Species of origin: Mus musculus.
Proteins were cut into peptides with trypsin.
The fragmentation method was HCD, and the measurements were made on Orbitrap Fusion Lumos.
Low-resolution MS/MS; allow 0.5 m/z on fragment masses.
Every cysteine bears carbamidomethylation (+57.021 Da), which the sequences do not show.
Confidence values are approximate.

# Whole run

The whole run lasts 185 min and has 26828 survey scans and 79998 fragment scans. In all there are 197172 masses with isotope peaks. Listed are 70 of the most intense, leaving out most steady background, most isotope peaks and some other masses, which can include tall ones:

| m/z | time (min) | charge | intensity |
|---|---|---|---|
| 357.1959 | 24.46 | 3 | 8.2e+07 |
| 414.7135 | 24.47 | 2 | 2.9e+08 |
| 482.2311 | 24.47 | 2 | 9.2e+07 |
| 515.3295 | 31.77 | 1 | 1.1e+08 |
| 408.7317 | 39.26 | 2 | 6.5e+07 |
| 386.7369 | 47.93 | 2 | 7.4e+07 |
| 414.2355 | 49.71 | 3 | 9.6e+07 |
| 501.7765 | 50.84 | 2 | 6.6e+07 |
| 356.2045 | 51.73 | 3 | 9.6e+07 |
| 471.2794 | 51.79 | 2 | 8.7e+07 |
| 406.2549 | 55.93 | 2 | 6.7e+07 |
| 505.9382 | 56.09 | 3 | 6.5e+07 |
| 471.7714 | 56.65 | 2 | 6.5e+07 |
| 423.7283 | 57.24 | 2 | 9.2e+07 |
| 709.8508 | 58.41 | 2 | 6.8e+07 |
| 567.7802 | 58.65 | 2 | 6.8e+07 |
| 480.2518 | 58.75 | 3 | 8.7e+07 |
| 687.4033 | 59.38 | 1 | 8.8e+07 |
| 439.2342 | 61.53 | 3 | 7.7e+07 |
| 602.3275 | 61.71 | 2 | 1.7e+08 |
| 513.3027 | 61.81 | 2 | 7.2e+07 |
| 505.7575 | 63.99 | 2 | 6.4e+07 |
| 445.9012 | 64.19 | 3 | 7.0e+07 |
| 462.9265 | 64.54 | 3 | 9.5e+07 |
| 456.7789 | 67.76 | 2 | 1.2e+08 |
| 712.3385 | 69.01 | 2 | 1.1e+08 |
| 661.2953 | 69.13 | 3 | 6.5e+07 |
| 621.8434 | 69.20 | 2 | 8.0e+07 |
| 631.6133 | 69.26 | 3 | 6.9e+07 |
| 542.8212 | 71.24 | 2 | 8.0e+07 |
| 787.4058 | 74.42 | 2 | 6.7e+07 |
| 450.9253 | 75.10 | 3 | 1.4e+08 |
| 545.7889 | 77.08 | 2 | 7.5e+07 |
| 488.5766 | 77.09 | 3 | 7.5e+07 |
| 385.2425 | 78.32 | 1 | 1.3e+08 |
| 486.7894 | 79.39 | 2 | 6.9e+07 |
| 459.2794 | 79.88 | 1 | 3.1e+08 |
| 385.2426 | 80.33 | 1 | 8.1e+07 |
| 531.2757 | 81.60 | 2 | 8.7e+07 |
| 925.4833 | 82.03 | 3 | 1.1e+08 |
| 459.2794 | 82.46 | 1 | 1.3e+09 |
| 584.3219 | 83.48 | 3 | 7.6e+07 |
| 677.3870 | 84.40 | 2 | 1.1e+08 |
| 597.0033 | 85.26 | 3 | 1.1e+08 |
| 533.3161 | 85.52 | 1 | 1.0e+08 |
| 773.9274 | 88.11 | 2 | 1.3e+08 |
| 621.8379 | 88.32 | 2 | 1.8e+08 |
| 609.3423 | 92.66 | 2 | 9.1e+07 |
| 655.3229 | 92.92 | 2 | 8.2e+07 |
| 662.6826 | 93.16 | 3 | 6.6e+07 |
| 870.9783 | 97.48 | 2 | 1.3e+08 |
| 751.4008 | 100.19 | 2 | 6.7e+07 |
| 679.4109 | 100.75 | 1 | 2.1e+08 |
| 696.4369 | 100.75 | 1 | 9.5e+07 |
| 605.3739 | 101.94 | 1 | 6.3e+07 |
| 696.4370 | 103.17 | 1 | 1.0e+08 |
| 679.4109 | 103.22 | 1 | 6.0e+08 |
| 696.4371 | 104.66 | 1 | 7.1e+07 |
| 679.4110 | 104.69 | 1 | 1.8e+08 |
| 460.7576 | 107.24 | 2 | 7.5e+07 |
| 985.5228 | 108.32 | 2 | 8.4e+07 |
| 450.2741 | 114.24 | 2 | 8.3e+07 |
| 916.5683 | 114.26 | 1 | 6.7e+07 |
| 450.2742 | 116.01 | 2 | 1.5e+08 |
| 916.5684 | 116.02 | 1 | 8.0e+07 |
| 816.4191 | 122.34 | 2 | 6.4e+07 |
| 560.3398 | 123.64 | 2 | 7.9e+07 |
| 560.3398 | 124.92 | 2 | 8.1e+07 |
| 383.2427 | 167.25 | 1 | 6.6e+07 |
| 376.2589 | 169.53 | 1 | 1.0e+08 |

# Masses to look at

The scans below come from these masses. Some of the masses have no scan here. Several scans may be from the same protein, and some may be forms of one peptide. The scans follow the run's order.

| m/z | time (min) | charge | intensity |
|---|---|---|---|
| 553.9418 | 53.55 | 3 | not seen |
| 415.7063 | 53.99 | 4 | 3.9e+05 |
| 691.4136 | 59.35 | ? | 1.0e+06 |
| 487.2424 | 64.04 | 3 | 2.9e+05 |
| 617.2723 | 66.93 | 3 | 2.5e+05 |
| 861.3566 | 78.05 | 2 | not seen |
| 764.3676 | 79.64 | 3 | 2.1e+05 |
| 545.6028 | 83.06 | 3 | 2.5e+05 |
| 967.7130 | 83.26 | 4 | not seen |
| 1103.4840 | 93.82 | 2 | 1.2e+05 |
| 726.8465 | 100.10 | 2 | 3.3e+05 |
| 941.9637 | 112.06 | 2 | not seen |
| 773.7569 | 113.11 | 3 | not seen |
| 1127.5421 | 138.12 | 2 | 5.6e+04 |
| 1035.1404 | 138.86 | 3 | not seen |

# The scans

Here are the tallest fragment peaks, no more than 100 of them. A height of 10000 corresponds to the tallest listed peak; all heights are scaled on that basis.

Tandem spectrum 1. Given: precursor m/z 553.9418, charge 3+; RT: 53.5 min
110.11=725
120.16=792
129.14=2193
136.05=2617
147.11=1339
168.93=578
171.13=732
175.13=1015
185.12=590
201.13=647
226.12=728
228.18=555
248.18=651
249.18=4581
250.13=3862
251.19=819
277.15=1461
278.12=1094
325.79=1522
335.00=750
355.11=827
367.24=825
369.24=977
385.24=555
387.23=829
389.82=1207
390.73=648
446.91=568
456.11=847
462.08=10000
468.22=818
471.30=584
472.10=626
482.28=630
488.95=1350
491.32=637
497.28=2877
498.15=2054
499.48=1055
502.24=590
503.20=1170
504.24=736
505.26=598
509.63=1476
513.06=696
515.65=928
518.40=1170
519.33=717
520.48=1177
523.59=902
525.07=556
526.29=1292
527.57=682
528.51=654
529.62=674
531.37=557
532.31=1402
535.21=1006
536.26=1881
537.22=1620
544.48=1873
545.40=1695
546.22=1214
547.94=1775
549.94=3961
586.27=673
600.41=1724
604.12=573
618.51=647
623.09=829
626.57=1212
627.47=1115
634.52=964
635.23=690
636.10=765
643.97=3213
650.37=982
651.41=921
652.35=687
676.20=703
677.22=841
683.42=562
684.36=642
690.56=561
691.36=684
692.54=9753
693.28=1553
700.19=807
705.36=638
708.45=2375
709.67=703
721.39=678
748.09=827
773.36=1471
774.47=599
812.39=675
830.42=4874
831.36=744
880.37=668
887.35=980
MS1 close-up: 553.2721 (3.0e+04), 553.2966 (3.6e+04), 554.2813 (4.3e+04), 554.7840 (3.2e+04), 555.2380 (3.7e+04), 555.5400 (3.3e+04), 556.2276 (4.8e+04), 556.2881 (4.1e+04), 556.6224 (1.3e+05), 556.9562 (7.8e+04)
Best candidate: YLPSSDEFSHPPKR (0.99)
Protein: Gem (Nuclear organelle) associated protein 4 (Gemin4, Q6P6L6)
Fragment assignments: {"110.11": "imm(H)", "120.16": "imm(F)", "136.05": "imm(Y)", "175.13": "y1", "249.18": "a2", "277.15": "b2", "462.08": "y12(3+)", "497.28": "y4", "499.48": "y8(2+)", "600.41": "y10(2+)", "634.52": "y5", "643.97": "y11(2+)", "692.54": "y12(2+)", "721.39": "y6"}

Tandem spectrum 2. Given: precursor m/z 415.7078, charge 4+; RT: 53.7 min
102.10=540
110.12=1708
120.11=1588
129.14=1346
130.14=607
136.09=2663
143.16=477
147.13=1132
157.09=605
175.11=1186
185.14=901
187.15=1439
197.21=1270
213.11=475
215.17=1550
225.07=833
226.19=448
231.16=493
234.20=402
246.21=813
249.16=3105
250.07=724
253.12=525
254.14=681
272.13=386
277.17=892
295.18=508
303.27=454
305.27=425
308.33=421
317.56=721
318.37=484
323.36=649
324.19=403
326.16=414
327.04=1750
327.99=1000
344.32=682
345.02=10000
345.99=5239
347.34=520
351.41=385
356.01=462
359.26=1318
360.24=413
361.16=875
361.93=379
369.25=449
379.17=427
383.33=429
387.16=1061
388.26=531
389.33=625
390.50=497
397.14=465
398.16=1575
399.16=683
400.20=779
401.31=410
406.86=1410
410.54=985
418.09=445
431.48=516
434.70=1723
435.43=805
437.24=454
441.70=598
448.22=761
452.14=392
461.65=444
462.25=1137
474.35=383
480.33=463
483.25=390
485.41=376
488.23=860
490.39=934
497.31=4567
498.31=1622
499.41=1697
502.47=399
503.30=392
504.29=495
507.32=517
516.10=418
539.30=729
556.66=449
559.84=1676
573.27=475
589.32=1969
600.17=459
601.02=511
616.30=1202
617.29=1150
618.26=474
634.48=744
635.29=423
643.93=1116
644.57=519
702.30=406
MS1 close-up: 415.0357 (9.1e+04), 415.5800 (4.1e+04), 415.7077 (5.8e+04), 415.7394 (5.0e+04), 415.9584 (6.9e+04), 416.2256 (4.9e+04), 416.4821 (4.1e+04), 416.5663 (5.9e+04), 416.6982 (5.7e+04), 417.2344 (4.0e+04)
Same neutral mass as scan 1, at another charge and at about the same time. Recurring here: that scan's b2, y1, y4, y8(2+) and y11(2+).
Best candidate: YLPSSDEFSHPPKR (0.99)
Protein: Gem (Nuclear organelle) associated protein 4 (Gemin4, Q6P6L6)
Fragment assignments: {"110.12": "imm(H)", "120.11": "imm(F)", "136.09": "imm(Y)", "175.11": "y1", "249.16": "a2", "277.17": "b2", "303.27": "y2", "361.16": "y6(2+)", "400.20": "y3", "434.70": "y7(2+)", "497.31": "y4", "498.31": "y4+i", "499.41": "y8(2+)", "616.30": "y5-H2O", "643.93": "y11(2+)"}

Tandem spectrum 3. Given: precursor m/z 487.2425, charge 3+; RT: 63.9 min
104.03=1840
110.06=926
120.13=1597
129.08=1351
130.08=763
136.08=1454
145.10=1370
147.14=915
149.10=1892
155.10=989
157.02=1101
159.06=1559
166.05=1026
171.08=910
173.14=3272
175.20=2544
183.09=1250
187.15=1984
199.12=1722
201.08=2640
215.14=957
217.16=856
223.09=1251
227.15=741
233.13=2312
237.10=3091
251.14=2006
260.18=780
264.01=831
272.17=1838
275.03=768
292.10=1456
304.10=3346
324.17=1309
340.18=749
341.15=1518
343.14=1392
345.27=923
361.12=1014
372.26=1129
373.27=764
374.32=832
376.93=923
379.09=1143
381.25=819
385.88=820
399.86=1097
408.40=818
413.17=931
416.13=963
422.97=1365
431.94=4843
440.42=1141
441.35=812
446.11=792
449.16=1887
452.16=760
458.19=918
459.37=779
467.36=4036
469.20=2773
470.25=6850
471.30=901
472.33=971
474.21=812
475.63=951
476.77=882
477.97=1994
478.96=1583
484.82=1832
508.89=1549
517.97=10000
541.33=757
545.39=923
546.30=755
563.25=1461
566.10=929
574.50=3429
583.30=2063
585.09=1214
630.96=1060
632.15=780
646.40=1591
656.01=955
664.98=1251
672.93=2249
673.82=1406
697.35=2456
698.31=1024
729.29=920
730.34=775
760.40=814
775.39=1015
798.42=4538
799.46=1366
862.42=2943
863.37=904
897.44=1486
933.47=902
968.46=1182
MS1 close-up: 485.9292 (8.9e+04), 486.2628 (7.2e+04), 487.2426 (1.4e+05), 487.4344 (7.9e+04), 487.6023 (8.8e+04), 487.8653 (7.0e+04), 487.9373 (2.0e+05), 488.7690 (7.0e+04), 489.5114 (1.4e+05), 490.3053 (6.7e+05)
Best candidate: MCSLAVTNLGTHR (0.99)
Protein: Gem (Nuclear organelle) associated protein 4 (Gemin4, Q6P6L6)
Fragment assignments: {"104.03": "imm(M)", "110.06": "imm(H)", "175.20": "y1", "275.03": "b2-NH3", "292.10": "b2", "340.18": "y6-H2O(2+)", "361.12": "b3-H2O", "379.09": "b3", "399.86": "y7(2+)", "413.17": "y3", "449.16": "y8(2+)", "452.16": "y4-H2O", "470.25": "y4", "471.30": "y4+i", "474.21": "b4-H2O", "484.82": "y9(2+)", "541.33": "y10(2+)", "563.25": "b5", "574.50": "b11(2+)", "583.30": "y5", "585.09": "y11(2+)", "664.98": "y12(2+)", "697.35": "y6", "698.31": "y6+i", "798.42": "y7", "799.46": "y7+i", "897.44": "y8", "968.46": "y9"}

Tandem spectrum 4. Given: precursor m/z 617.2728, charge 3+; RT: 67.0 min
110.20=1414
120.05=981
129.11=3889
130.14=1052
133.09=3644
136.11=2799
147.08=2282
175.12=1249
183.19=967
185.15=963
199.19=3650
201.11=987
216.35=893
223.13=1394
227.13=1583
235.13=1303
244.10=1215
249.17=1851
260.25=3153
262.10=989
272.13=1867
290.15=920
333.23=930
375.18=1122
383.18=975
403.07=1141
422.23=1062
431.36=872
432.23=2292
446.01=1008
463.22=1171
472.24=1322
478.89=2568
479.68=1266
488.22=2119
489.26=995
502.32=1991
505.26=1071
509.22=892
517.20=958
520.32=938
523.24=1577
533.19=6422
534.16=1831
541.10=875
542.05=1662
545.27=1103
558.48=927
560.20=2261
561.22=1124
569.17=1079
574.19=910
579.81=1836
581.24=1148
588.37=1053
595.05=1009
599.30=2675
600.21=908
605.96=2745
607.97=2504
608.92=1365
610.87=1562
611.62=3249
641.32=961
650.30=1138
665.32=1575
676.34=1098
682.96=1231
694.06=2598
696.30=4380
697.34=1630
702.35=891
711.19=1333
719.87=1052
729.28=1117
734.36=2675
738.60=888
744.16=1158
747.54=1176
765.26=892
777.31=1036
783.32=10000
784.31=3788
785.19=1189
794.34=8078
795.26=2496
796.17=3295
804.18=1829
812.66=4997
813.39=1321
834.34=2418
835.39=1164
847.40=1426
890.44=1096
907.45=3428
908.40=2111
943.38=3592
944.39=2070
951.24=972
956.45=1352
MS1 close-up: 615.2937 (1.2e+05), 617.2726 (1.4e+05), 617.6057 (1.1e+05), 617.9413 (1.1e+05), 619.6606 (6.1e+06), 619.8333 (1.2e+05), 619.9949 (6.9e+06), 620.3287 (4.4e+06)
Best candidate: KTFQCELCSYTCPR (0.99)
Protein: Transcriptional repressor CTCF (Ctcf, Q61164)
Fragment assignments: {"120.05": "imm(F)", "136.11": "imm(Y)", "175.12": "y1", "272.13": "y2", "432.23": "y3", "472.24": "y7(2+)", "488.22": "b4-NH3", "505.26": "b4", "533.19": "y4", "534.16": "y4+i", "611.62": "parent-H2O(3+)", "665.32": "b5", "696.30": "y5", "697.34": "y5+i", "777.31": "b6-NH3", "783.32": "y6", "784.31": "y6+i", "794.34": "b6", "795.26": "b6+i", "907.45": "b7", "908.40": "b7+i", "943.38": "y7", "944.39": "y7+i"}

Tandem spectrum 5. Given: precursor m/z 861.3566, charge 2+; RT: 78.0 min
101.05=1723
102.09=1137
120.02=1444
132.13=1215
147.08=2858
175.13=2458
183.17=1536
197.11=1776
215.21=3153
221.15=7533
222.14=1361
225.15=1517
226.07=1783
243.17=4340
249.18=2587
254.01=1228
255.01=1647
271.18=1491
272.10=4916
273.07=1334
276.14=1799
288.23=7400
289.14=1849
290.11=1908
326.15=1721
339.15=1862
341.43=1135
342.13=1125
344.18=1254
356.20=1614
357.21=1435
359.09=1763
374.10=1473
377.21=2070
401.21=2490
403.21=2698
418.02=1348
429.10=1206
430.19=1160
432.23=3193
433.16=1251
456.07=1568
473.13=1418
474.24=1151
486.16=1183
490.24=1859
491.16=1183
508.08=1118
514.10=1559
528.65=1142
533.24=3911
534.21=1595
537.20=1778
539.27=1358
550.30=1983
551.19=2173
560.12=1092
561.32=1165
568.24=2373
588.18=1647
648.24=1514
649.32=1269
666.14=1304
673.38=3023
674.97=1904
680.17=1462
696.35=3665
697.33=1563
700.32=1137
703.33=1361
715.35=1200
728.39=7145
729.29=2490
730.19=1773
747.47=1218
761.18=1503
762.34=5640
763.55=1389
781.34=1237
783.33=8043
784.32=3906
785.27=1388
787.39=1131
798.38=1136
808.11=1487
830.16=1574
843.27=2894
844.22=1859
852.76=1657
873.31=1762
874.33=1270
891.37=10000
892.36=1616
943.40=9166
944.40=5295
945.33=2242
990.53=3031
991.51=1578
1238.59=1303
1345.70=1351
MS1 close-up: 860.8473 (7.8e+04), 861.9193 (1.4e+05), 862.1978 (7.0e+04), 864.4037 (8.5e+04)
Compared with scan 4, this peptide measures about 128.10 Da lighter. The peaks in common include scan 4's y1, y2, y3, y4, y5, y6 and y7. Moved by the same mass: scan 4's b4 to 377.21 (b3 here), b5 to 537.20 (b4 here), b6 to 666.14 (b5 here).
Best candidate: TFQCELCSYTCPR (0.99)
Protein: Transcriptional repressor CTCF (Ctcf, Q61164)
Fragment assignments: {"120.02": "imm(F)", "175.13": "y1", "221.15": "a2", "249.18": "b2", "272.10": "y2", "359.09": "b3-H2O", "377.21": "b3", "432.23": "y3", "433.16": "y3+i", "533.24": "y4", "534.21": "y4+i", "537.20": "b4", "648.24": "b5-H2O", "666.14": "b5", "673.38": "y10(2+)", "696.35": "y5", "697.33": "y5+i", "762.34": "b6-NH3", "783.33": "y6", "784.32": "y6+i", "943.40": "y7", "944.40": "y7+i"}

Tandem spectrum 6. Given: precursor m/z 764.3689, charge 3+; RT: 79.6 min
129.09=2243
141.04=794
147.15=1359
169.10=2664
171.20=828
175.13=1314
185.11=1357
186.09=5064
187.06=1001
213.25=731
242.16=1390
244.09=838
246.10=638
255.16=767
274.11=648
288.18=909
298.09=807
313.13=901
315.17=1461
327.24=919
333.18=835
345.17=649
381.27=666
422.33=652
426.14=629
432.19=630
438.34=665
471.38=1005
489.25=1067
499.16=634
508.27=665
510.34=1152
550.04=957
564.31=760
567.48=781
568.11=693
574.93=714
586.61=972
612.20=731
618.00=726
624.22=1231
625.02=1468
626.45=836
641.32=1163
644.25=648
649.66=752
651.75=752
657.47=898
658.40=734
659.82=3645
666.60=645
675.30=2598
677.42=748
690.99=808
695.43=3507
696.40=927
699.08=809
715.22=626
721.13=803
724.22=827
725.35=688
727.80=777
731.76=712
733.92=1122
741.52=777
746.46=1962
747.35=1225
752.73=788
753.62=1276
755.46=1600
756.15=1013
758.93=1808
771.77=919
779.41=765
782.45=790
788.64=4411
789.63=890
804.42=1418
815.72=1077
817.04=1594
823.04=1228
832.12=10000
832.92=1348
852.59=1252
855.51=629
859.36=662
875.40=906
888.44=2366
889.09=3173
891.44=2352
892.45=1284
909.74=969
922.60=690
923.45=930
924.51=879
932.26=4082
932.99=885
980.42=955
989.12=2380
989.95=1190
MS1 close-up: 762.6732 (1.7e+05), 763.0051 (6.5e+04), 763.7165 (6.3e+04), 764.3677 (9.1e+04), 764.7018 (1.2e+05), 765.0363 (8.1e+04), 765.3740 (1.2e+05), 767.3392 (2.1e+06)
Best candidate: GQENSLSWAALDKSEGEGVASR (0.99)
Protein: 5'-3' exoribonuclease 1 (Xrn1, P97789)
Fragment assignments: {"169.10": "b2-NH3", "175.13": "y1", "186.09": "b2", "298.09": "b3-NH3", "315.17": "b3", "333.18": "y3", "432.19": "y4", "489.25": "y5", "499.16": "b5-NH3", "510.34": "y10(2+)", "659.82": "y13(2+)", "675.30": "y7", "695.43": "y14(2+)", "788.64": "y15(2+)", "804.42": "y8", "832.12": "y16(2+)", "888.44": "y17(2+)", "891.44": "y9", "892.45": "y9+i", "932.26": "y18(2+)", "989.12": "y19(2+)"}

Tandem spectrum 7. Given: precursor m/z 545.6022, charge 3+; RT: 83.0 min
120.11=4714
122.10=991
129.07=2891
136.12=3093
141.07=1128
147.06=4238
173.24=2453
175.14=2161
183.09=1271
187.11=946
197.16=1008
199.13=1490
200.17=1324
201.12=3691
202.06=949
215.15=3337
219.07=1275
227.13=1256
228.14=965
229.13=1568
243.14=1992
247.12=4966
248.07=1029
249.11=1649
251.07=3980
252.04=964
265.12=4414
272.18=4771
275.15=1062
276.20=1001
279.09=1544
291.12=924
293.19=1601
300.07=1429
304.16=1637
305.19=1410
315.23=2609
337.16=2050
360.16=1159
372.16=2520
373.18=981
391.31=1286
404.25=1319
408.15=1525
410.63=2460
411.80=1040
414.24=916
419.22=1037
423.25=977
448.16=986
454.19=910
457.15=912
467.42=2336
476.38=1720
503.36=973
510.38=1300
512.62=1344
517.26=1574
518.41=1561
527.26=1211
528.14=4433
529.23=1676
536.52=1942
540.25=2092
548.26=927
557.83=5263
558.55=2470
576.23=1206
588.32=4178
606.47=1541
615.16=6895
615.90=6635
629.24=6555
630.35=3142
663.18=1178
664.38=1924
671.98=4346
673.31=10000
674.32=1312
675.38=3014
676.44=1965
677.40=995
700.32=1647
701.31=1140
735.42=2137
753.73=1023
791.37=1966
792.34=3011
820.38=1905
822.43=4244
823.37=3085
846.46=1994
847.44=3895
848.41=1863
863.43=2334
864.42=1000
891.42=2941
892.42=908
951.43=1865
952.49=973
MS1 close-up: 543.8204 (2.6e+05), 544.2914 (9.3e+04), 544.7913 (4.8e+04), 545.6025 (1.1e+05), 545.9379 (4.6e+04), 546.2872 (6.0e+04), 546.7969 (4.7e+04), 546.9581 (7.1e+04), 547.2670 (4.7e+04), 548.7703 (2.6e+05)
Best candidate: EYIDYEFSALKEK (0.99)
Protein: 5'-3' exoribonuclease 1 (Xrn1, P97789)
Fragment assignments: {"120.11": "imm(F)", "136.12": "imm(Y)", "147.06": "y1", "265.12": "a2", "293.19": "b2", "404.25": "y3", "476.38": "y8(2+)", "517.26": "y4", "557.83": "y9(2+)", "588.32": "y5", "615.16": "y10(2+)", "671.98": "y11(2+)", "675.38": "y6", "822.43": "y7", "951.43": "y8", "952.49": "y8+i"}

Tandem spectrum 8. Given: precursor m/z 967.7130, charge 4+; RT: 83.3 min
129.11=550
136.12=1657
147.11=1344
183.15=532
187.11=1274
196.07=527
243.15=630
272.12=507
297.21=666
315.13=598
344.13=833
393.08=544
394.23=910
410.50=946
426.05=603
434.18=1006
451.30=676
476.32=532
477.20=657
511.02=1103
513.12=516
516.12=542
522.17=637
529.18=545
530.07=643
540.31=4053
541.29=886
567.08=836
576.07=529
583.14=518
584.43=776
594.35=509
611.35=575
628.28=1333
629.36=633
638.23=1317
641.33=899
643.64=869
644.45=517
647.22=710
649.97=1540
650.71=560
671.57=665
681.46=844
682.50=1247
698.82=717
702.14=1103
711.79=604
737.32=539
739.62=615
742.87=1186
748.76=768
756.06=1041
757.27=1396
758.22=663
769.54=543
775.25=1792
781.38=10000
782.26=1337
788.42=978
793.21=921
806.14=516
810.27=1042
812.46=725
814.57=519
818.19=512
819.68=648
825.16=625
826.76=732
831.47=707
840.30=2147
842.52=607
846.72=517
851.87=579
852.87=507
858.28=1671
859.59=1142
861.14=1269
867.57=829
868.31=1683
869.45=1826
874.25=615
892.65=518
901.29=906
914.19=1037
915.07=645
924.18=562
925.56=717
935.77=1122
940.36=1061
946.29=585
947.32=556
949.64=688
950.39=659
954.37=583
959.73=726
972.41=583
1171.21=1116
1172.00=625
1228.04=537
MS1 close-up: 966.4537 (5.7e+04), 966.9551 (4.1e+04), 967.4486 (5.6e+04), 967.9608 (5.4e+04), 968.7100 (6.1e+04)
Best candidate: VGAN[+0.9840]GEVETLEQGELPPQEDSSWQKDPDYQPPAKK (0.80)
Protein: Transcriptional repressor CTCF (Ctcf, Q61164), if the peptide is right
Fragment assignments: {"136.12": "imm(Y)", "147.11": "y1", "529.18": "b6", "540.31": "y5", "541.29": "y5+i", "628.28": "b7", "629.36": "b7+i", "757.27": "b8", "758.22": "b8+i", "781.38": "y20(3+)", "831.47": "y7", "840.30": "b9-H2O", "858.28": "b9", "954.37": "b10-NH3", "1171.21": "y20(2+)"}

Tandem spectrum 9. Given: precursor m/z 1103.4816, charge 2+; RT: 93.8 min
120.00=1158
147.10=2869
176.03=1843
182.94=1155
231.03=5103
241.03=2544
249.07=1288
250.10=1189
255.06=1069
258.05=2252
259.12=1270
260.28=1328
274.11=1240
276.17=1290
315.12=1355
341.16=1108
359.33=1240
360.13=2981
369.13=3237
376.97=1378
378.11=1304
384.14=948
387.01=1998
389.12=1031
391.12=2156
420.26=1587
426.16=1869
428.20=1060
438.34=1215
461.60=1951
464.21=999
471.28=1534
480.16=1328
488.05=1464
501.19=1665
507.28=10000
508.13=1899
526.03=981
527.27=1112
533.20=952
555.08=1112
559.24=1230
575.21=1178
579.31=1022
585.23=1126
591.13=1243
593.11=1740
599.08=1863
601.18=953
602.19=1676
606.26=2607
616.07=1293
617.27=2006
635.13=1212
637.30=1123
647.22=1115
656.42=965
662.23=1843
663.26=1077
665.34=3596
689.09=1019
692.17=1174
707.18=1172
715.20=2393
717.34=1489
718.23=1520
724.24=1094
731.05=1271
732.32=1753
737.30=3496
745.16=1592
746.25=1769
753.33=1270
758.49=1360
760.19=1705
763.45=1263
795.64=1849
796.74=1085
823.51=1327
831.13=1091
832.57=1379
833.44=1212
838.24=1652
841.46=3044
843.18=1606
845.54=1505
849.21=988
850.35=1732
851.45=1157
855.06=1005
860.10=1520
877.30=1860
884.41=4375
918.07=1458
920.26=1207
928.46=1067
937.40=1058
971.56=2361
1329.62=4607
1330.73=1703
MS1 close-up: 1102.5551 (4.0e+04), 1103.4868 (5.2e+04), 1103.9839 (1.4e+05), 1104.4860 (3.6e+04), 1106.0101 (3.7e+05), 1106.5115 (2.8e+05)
Best candidate: FTEEQGANPCTSFMVSCLK (0.99)
Protein: Gem (Nuclear organelle) associated protein 4 (Gemin4, Q6P6L6)
Fragment assignments: {"147.10": "y1", "231.03": "b2-H2O", "249.07": "b2", "260.28": "y2", "360.13": "b3-H2O", "420.26": "y3", "507.28": "y4 or b4", "606.26": "y5", "617.27": "b5-H2O", "635.13": "b5", "665.34": "y11(2+)", "692.17": "b6", "737.30": "y6", "745.16": "b7-H2O", "746.25": "b7-NH3", "763.45": "b7", "841.46": "y15-H2O(2+)", "877.30": "b8", "884.41": "y7", "971.56": "y8", "1329.62": "y11", "1330.73": "y11+i"}

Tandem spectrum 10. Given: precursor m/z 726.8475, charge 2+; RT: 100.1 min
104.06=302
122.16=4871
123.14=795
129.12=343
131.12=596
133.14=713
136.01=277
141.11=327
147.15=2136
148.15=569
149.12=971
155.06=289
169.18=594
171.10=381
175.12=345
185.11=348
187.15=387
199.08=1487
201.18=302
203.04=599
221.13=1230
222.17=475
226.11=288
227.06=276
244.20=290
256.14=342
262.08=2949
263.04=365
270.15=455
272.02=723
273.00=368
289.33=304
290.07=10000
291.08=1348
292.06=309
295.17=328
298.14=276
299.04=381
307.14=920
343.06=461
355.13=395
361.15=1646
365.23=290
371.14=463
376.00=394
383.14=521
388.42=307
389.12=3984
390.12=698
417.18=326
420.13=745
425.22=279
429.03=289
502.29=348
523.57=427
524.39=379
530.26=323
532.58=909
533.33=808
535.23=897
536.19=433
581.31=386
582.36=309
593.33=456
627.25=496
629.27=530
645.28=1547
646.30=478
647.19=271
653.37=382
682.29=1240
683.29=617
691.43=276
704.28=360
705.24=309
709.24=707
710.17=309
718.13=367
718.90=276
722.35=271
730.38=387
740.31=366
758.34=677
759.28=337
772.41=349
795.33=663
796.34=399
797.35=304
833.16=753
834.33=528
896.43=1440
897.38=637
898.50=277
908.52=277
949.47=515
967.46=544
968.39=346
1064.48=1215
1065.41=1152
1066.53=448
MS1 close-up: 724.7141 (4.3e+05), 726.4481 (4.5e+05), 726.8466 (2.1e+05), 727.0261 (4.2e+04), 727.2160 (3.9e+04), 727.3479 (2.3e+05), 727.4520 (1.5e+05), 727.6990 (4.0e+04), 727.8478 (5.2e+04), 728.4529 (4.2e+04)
Best candidate: CEVPATLFDICK (0.99)
Protein: Gem (Nuclear organelle) associated protein 4 (Gemin4, Q6P6L6)
Fragment assignments: {"129.12": "y1-H2O", "147.15": "y1", "262.08": "a2", "272.02": "b2-H2O", "290.07": "b2", "307.14": "y2", "361.15": "a3", "371.14": "b3-H2O", "389.12": "b3", "390.12": "b3+i", "420.13": "y3", "535.23": "y4", "536.19": "y4+i", "682.29": "y5", "683.29": "y5+i", "795.33": "y6", "796.34": "y6+i", "896.43": "y7", "897.38": "y7+i", "949.47": "y8-H2O", "967.46": "y8", "968.39": "y8+i", "1064.48": "y9"}

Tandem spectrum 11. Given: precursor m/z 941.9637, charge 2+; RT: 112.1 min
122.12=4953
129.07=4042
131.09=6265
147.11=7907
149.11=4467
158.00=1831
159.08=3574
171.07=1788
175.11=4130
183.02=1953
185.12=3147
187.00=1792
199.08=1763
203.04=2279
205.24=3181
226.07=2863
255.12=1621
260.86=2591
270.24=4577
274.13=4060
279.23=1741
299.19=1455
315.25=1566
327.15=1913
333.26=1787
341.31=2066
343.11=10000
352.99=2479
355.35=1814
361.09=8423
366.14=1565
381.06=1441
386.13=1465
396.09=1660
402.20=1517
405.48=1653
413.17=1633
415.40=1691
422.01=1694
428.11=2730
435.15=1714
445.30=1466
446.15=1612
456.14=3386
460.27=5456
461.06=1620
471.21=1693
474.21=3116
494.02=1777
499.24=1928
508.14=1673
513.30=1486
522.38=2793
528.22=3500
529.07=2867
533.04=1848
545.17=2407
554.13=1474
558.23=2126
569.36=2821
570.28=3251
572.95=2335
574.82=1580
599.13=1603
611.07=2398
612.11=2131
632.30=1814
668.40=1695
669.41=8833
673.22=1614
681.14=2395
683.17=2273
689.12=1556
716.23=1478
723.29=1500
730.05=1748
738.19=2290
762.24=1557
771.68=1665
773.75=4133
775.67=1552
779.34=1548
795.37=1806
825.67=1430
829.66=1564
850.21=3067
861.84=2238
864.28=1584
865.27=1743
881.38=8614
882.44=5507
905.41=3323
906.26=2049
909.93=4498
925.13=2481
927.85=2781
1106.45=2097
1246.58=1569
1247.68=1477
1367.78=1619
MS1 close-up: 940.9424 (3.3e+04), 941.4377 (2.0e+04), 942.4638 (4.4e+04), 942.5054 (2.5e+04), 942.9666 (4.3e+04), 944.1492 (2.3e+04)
Best candidate: ICSLVGM[+15.9949]PQPDFSFLR (0.99)
Protein: 5'-3' exoribonuclease 1 (Xrn1, P97789)
Fragment assignments: {"175.11": "y1", "270.24": "y2-H2O", "274.13": "b2", "343.11": "b3-H2O", "361.09": "b3", "435.15": "y3", "446.15": "a4", "456.14": "b4-H2O", "474.21": "b4", "522.38": "y4", "669.41": "y5", "881.38": "y7", "882.44": "y7+i", "1106.45": "y9"}

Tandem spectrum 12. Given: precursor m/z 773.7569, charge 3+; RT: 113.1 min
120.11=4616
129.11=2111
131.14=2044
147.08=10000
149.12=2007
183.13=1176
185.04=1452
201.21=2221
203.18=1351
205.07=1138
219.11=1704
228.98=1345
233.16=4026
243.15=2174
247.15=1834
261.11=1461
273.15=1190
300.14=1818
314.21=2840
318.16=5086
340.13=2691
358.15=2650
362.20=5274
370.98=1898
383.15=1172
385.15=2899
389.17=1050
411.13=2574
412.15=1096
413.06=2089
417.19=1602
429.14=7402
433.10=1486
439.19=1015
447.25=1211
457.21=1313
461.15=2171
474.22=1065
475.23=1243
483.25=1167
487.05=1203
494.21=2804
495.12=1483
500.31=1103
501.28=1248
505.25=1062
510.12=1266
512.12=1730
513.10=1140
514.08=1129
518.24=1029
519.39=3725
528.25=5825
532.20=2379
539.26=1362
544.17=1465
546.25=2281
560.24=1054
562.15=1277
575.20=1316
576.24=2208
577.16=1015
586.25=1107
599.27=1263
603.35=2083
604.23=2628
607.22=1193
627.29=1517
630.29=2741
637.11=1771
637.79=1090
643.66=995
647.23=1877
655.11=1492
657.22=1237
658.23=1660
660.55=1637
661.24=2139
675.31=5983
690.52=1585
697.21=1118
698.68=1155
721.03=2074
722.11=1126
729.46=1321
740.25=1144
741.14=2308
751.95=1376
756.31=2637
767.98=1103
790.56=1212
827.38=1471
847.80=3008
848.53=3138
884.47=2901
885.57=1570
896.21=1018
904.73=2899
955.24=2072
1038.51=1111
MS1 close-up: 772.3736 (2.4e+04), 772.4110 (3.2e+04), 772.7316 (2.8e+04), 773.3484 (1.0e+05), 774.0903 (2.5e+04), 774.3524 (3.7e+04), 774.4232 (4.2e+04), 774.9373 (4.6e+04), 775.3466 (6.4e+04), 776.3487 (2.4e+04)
Best candidate: [-17.0265]-QDLATLDVTKLTPLSHEVISR (0.99)
Protein: Eukaryotic translation initiation factor 2 subunit 3, X-linked (Eif2s3x, Q9Z0N1)
Fragment assignments: {"340.13": "b3", "411.13": "b4", "474.22": "y4", "512.12": "b5", "519.39": "y9(2+)", "603.35": "y5", "690.52": "y12(2+) or b13(2+)", "740.25": "b7 or y6", "741.14": "y13(2+)", "767.98": "parent-H2O(3+)", "790.56": "b15(2+) or y14(2+)", "827.38": "y7", "847.80": "y15(2+)", "904.73": "y16(2+)", "955.24": "y17(2+)"}

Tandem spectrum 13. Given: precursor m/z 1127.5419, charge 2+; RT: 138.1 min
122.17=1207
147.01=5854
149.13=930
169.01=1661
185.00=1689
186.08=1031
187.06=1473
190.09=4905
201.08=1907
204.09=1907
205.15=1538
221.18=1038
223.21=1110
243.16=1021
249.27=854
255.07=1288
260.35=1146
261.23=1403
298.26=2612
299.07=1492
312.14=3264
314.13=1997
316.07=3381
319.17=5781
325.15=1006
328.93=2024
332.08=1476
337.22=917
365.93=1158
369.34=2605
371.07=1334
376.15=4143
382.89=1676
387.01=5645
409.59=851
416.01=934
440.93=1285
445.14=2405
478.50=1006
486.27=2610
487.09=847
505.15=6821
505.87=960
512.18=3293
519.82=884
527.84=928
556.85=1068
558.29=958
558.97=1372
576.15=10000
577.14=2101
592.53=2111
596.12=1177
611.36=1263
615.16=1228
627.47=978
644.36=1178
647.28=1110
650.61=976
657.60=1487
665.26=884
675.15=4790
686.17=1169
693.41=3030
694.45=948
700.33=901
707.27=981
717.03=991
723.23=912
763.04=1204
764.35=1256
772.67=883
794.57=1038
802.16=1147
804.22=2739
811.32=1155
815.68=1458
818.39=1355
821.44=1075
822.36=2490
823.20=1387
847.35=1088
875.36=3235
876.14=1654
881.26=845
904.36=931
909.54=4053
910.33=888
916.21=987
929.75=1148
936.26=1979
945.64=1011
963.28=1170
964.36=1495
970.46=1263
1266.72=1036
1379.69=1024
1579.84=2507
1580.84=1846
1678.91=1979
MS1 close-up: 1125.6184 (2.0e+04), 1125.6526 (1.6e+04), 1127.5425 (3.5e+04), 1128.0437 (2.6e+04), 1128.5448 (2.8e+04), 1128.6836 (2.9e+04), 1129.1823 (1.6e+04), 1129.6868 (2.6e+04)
Best candidate: [+42.0106]-M[+15.9949]EGEAVEAIVEESETFIKGK (0.99)
Protein: Transcriptional repressor CTCF (Ctcf, Q61164)
Fragment assignments: {"147.01": "y1", "187.06": "y2-NH3", "190.09": "b1", "204.09": "y2", "314.13": "y3-H2O", "319.17": "b2", "332.08": "y3", "376.15": "b3", "445.14": "y4", "505.15": "b4", "558.29": "b5-H2O", "576.15": "b5", "577.14": "b5+i", "592.53": "y5", "647.28": "a6", "675.15": "b6", "693.41": "y6", "694.45": "y6+i", "804.22": "b7", "822.36": "y7", "823.20": "y7+i", "847.35": "a8", "875.36": "b8", "909.54": "y8", "970.46": "b9-H2O", "1266.72": "y11", "1379.69": "y12", "1579.84": "y14", "1580.84": "y14+i", "1678.91": "y15"}

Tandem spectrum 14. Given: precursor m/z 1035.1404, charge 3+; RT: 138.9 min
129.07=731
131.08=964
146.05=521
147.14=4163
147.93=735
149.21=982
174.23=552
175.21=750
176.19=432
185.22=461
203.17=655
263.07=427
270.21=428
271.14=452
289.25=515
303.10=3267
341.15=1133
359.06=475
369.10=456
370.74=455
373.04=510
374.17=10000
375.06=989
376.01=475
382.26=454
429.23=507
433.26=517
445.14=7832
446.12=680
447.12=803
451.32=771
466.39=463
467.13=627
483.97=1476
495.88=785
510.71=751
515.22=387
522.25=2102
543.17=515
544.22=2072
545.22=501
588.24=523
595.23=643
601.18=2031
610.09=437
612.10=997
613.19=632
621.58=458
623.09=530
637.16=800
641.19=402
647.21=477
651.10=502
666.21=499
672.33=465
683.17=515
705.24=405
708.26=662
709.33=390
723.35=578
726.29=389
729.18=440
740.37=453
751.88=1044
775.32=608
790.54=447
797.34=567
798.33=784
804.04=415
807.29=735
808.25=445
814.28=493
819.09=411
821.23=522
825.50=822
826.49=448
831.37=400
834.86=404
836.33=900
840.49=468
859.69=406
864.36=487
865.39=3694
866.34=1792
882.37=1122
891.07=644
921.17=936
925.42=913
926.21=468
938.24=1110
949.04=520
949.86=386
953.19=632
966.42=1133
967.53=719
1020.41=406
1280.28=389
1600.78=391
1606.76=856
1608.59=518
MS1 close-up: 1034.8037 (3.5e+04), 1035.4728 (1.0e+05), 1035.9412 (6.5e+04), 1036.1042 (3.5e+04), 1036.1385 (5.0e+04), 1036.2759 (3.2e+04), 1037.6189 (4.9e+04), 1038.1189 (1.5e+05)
Best candidate: unassigned

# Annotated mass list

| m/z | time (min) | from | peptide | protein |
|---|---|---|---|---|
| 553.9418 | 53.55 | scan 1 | YLPSSDEFSHPPKR | Gemin4 |
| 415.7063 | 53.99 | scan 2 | YLPSSDEFSHPPKR | Gemin4 |
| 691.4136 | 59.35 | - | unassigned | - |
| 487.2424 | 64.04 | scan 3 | MCSLAVTNLGTHR | Gemin4 |
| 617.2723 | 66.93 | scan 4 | KTFQCELCSYTCPR | Ctcf |
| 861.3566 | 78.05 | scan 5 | TFQCELCSYTCPR | Ctcf |
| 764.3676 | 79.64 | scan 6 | GQENSLSWAALDKSEGEGVASR | Xrn1 |
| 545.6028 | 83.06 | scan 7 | EYIDYEFSALKEK | Xrn1 |
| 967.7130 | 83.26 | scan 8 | VGAN[+0.9840]GEVETLEQGELPPQEDSSWQKDPDYQPPAKK (uncertain) | Ctcf, if the peptide is right |
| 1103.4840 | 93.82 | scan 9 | FTEEQGANPCTSFMVSCLK | Gemin4 |
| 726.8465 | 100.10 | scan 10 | CEVPATLFDICK | Gemin4 |
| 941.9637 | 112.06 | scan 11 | ICSLVGM[+15.9949]PQPDFSFLR | Xrn1 |
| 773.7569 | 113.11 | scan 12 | [-17.0265]-QDLATLDVTKLTPLSHEVISR | Eif2s3x |
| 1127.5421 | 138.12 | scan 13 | [+42.0106]-M[+15.9949]EGEAVEAIVEESETFIKGK | Ctcf |
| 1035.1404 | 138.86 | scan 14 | unassigned | - |

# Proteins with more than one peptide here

- Scans 1, 2, 3, 9 and 10: 4 peptides of Gem (Nuclear organelle) associated protein 4 (Gemin4, Q6P6L6). These scans cover residues 189-202, 564-576, 590-608 and 784-795 of its 1058 residues.
- Scans 4, 5 and 13: 3 peptides of Transcriptional repressor CTCF (Ctcf, Q61164). These scans cover residues 1-20 and 264-277 of its 736 residues. Scan 8 may belong here too.
- Scans 6, 7 and 11: 3 peptides of 5'-3' exoribonuclease 1 (Xrn1, P97789). These scans cover residues 256-268, 392-413 and 1477-1492 of its 1719 residues.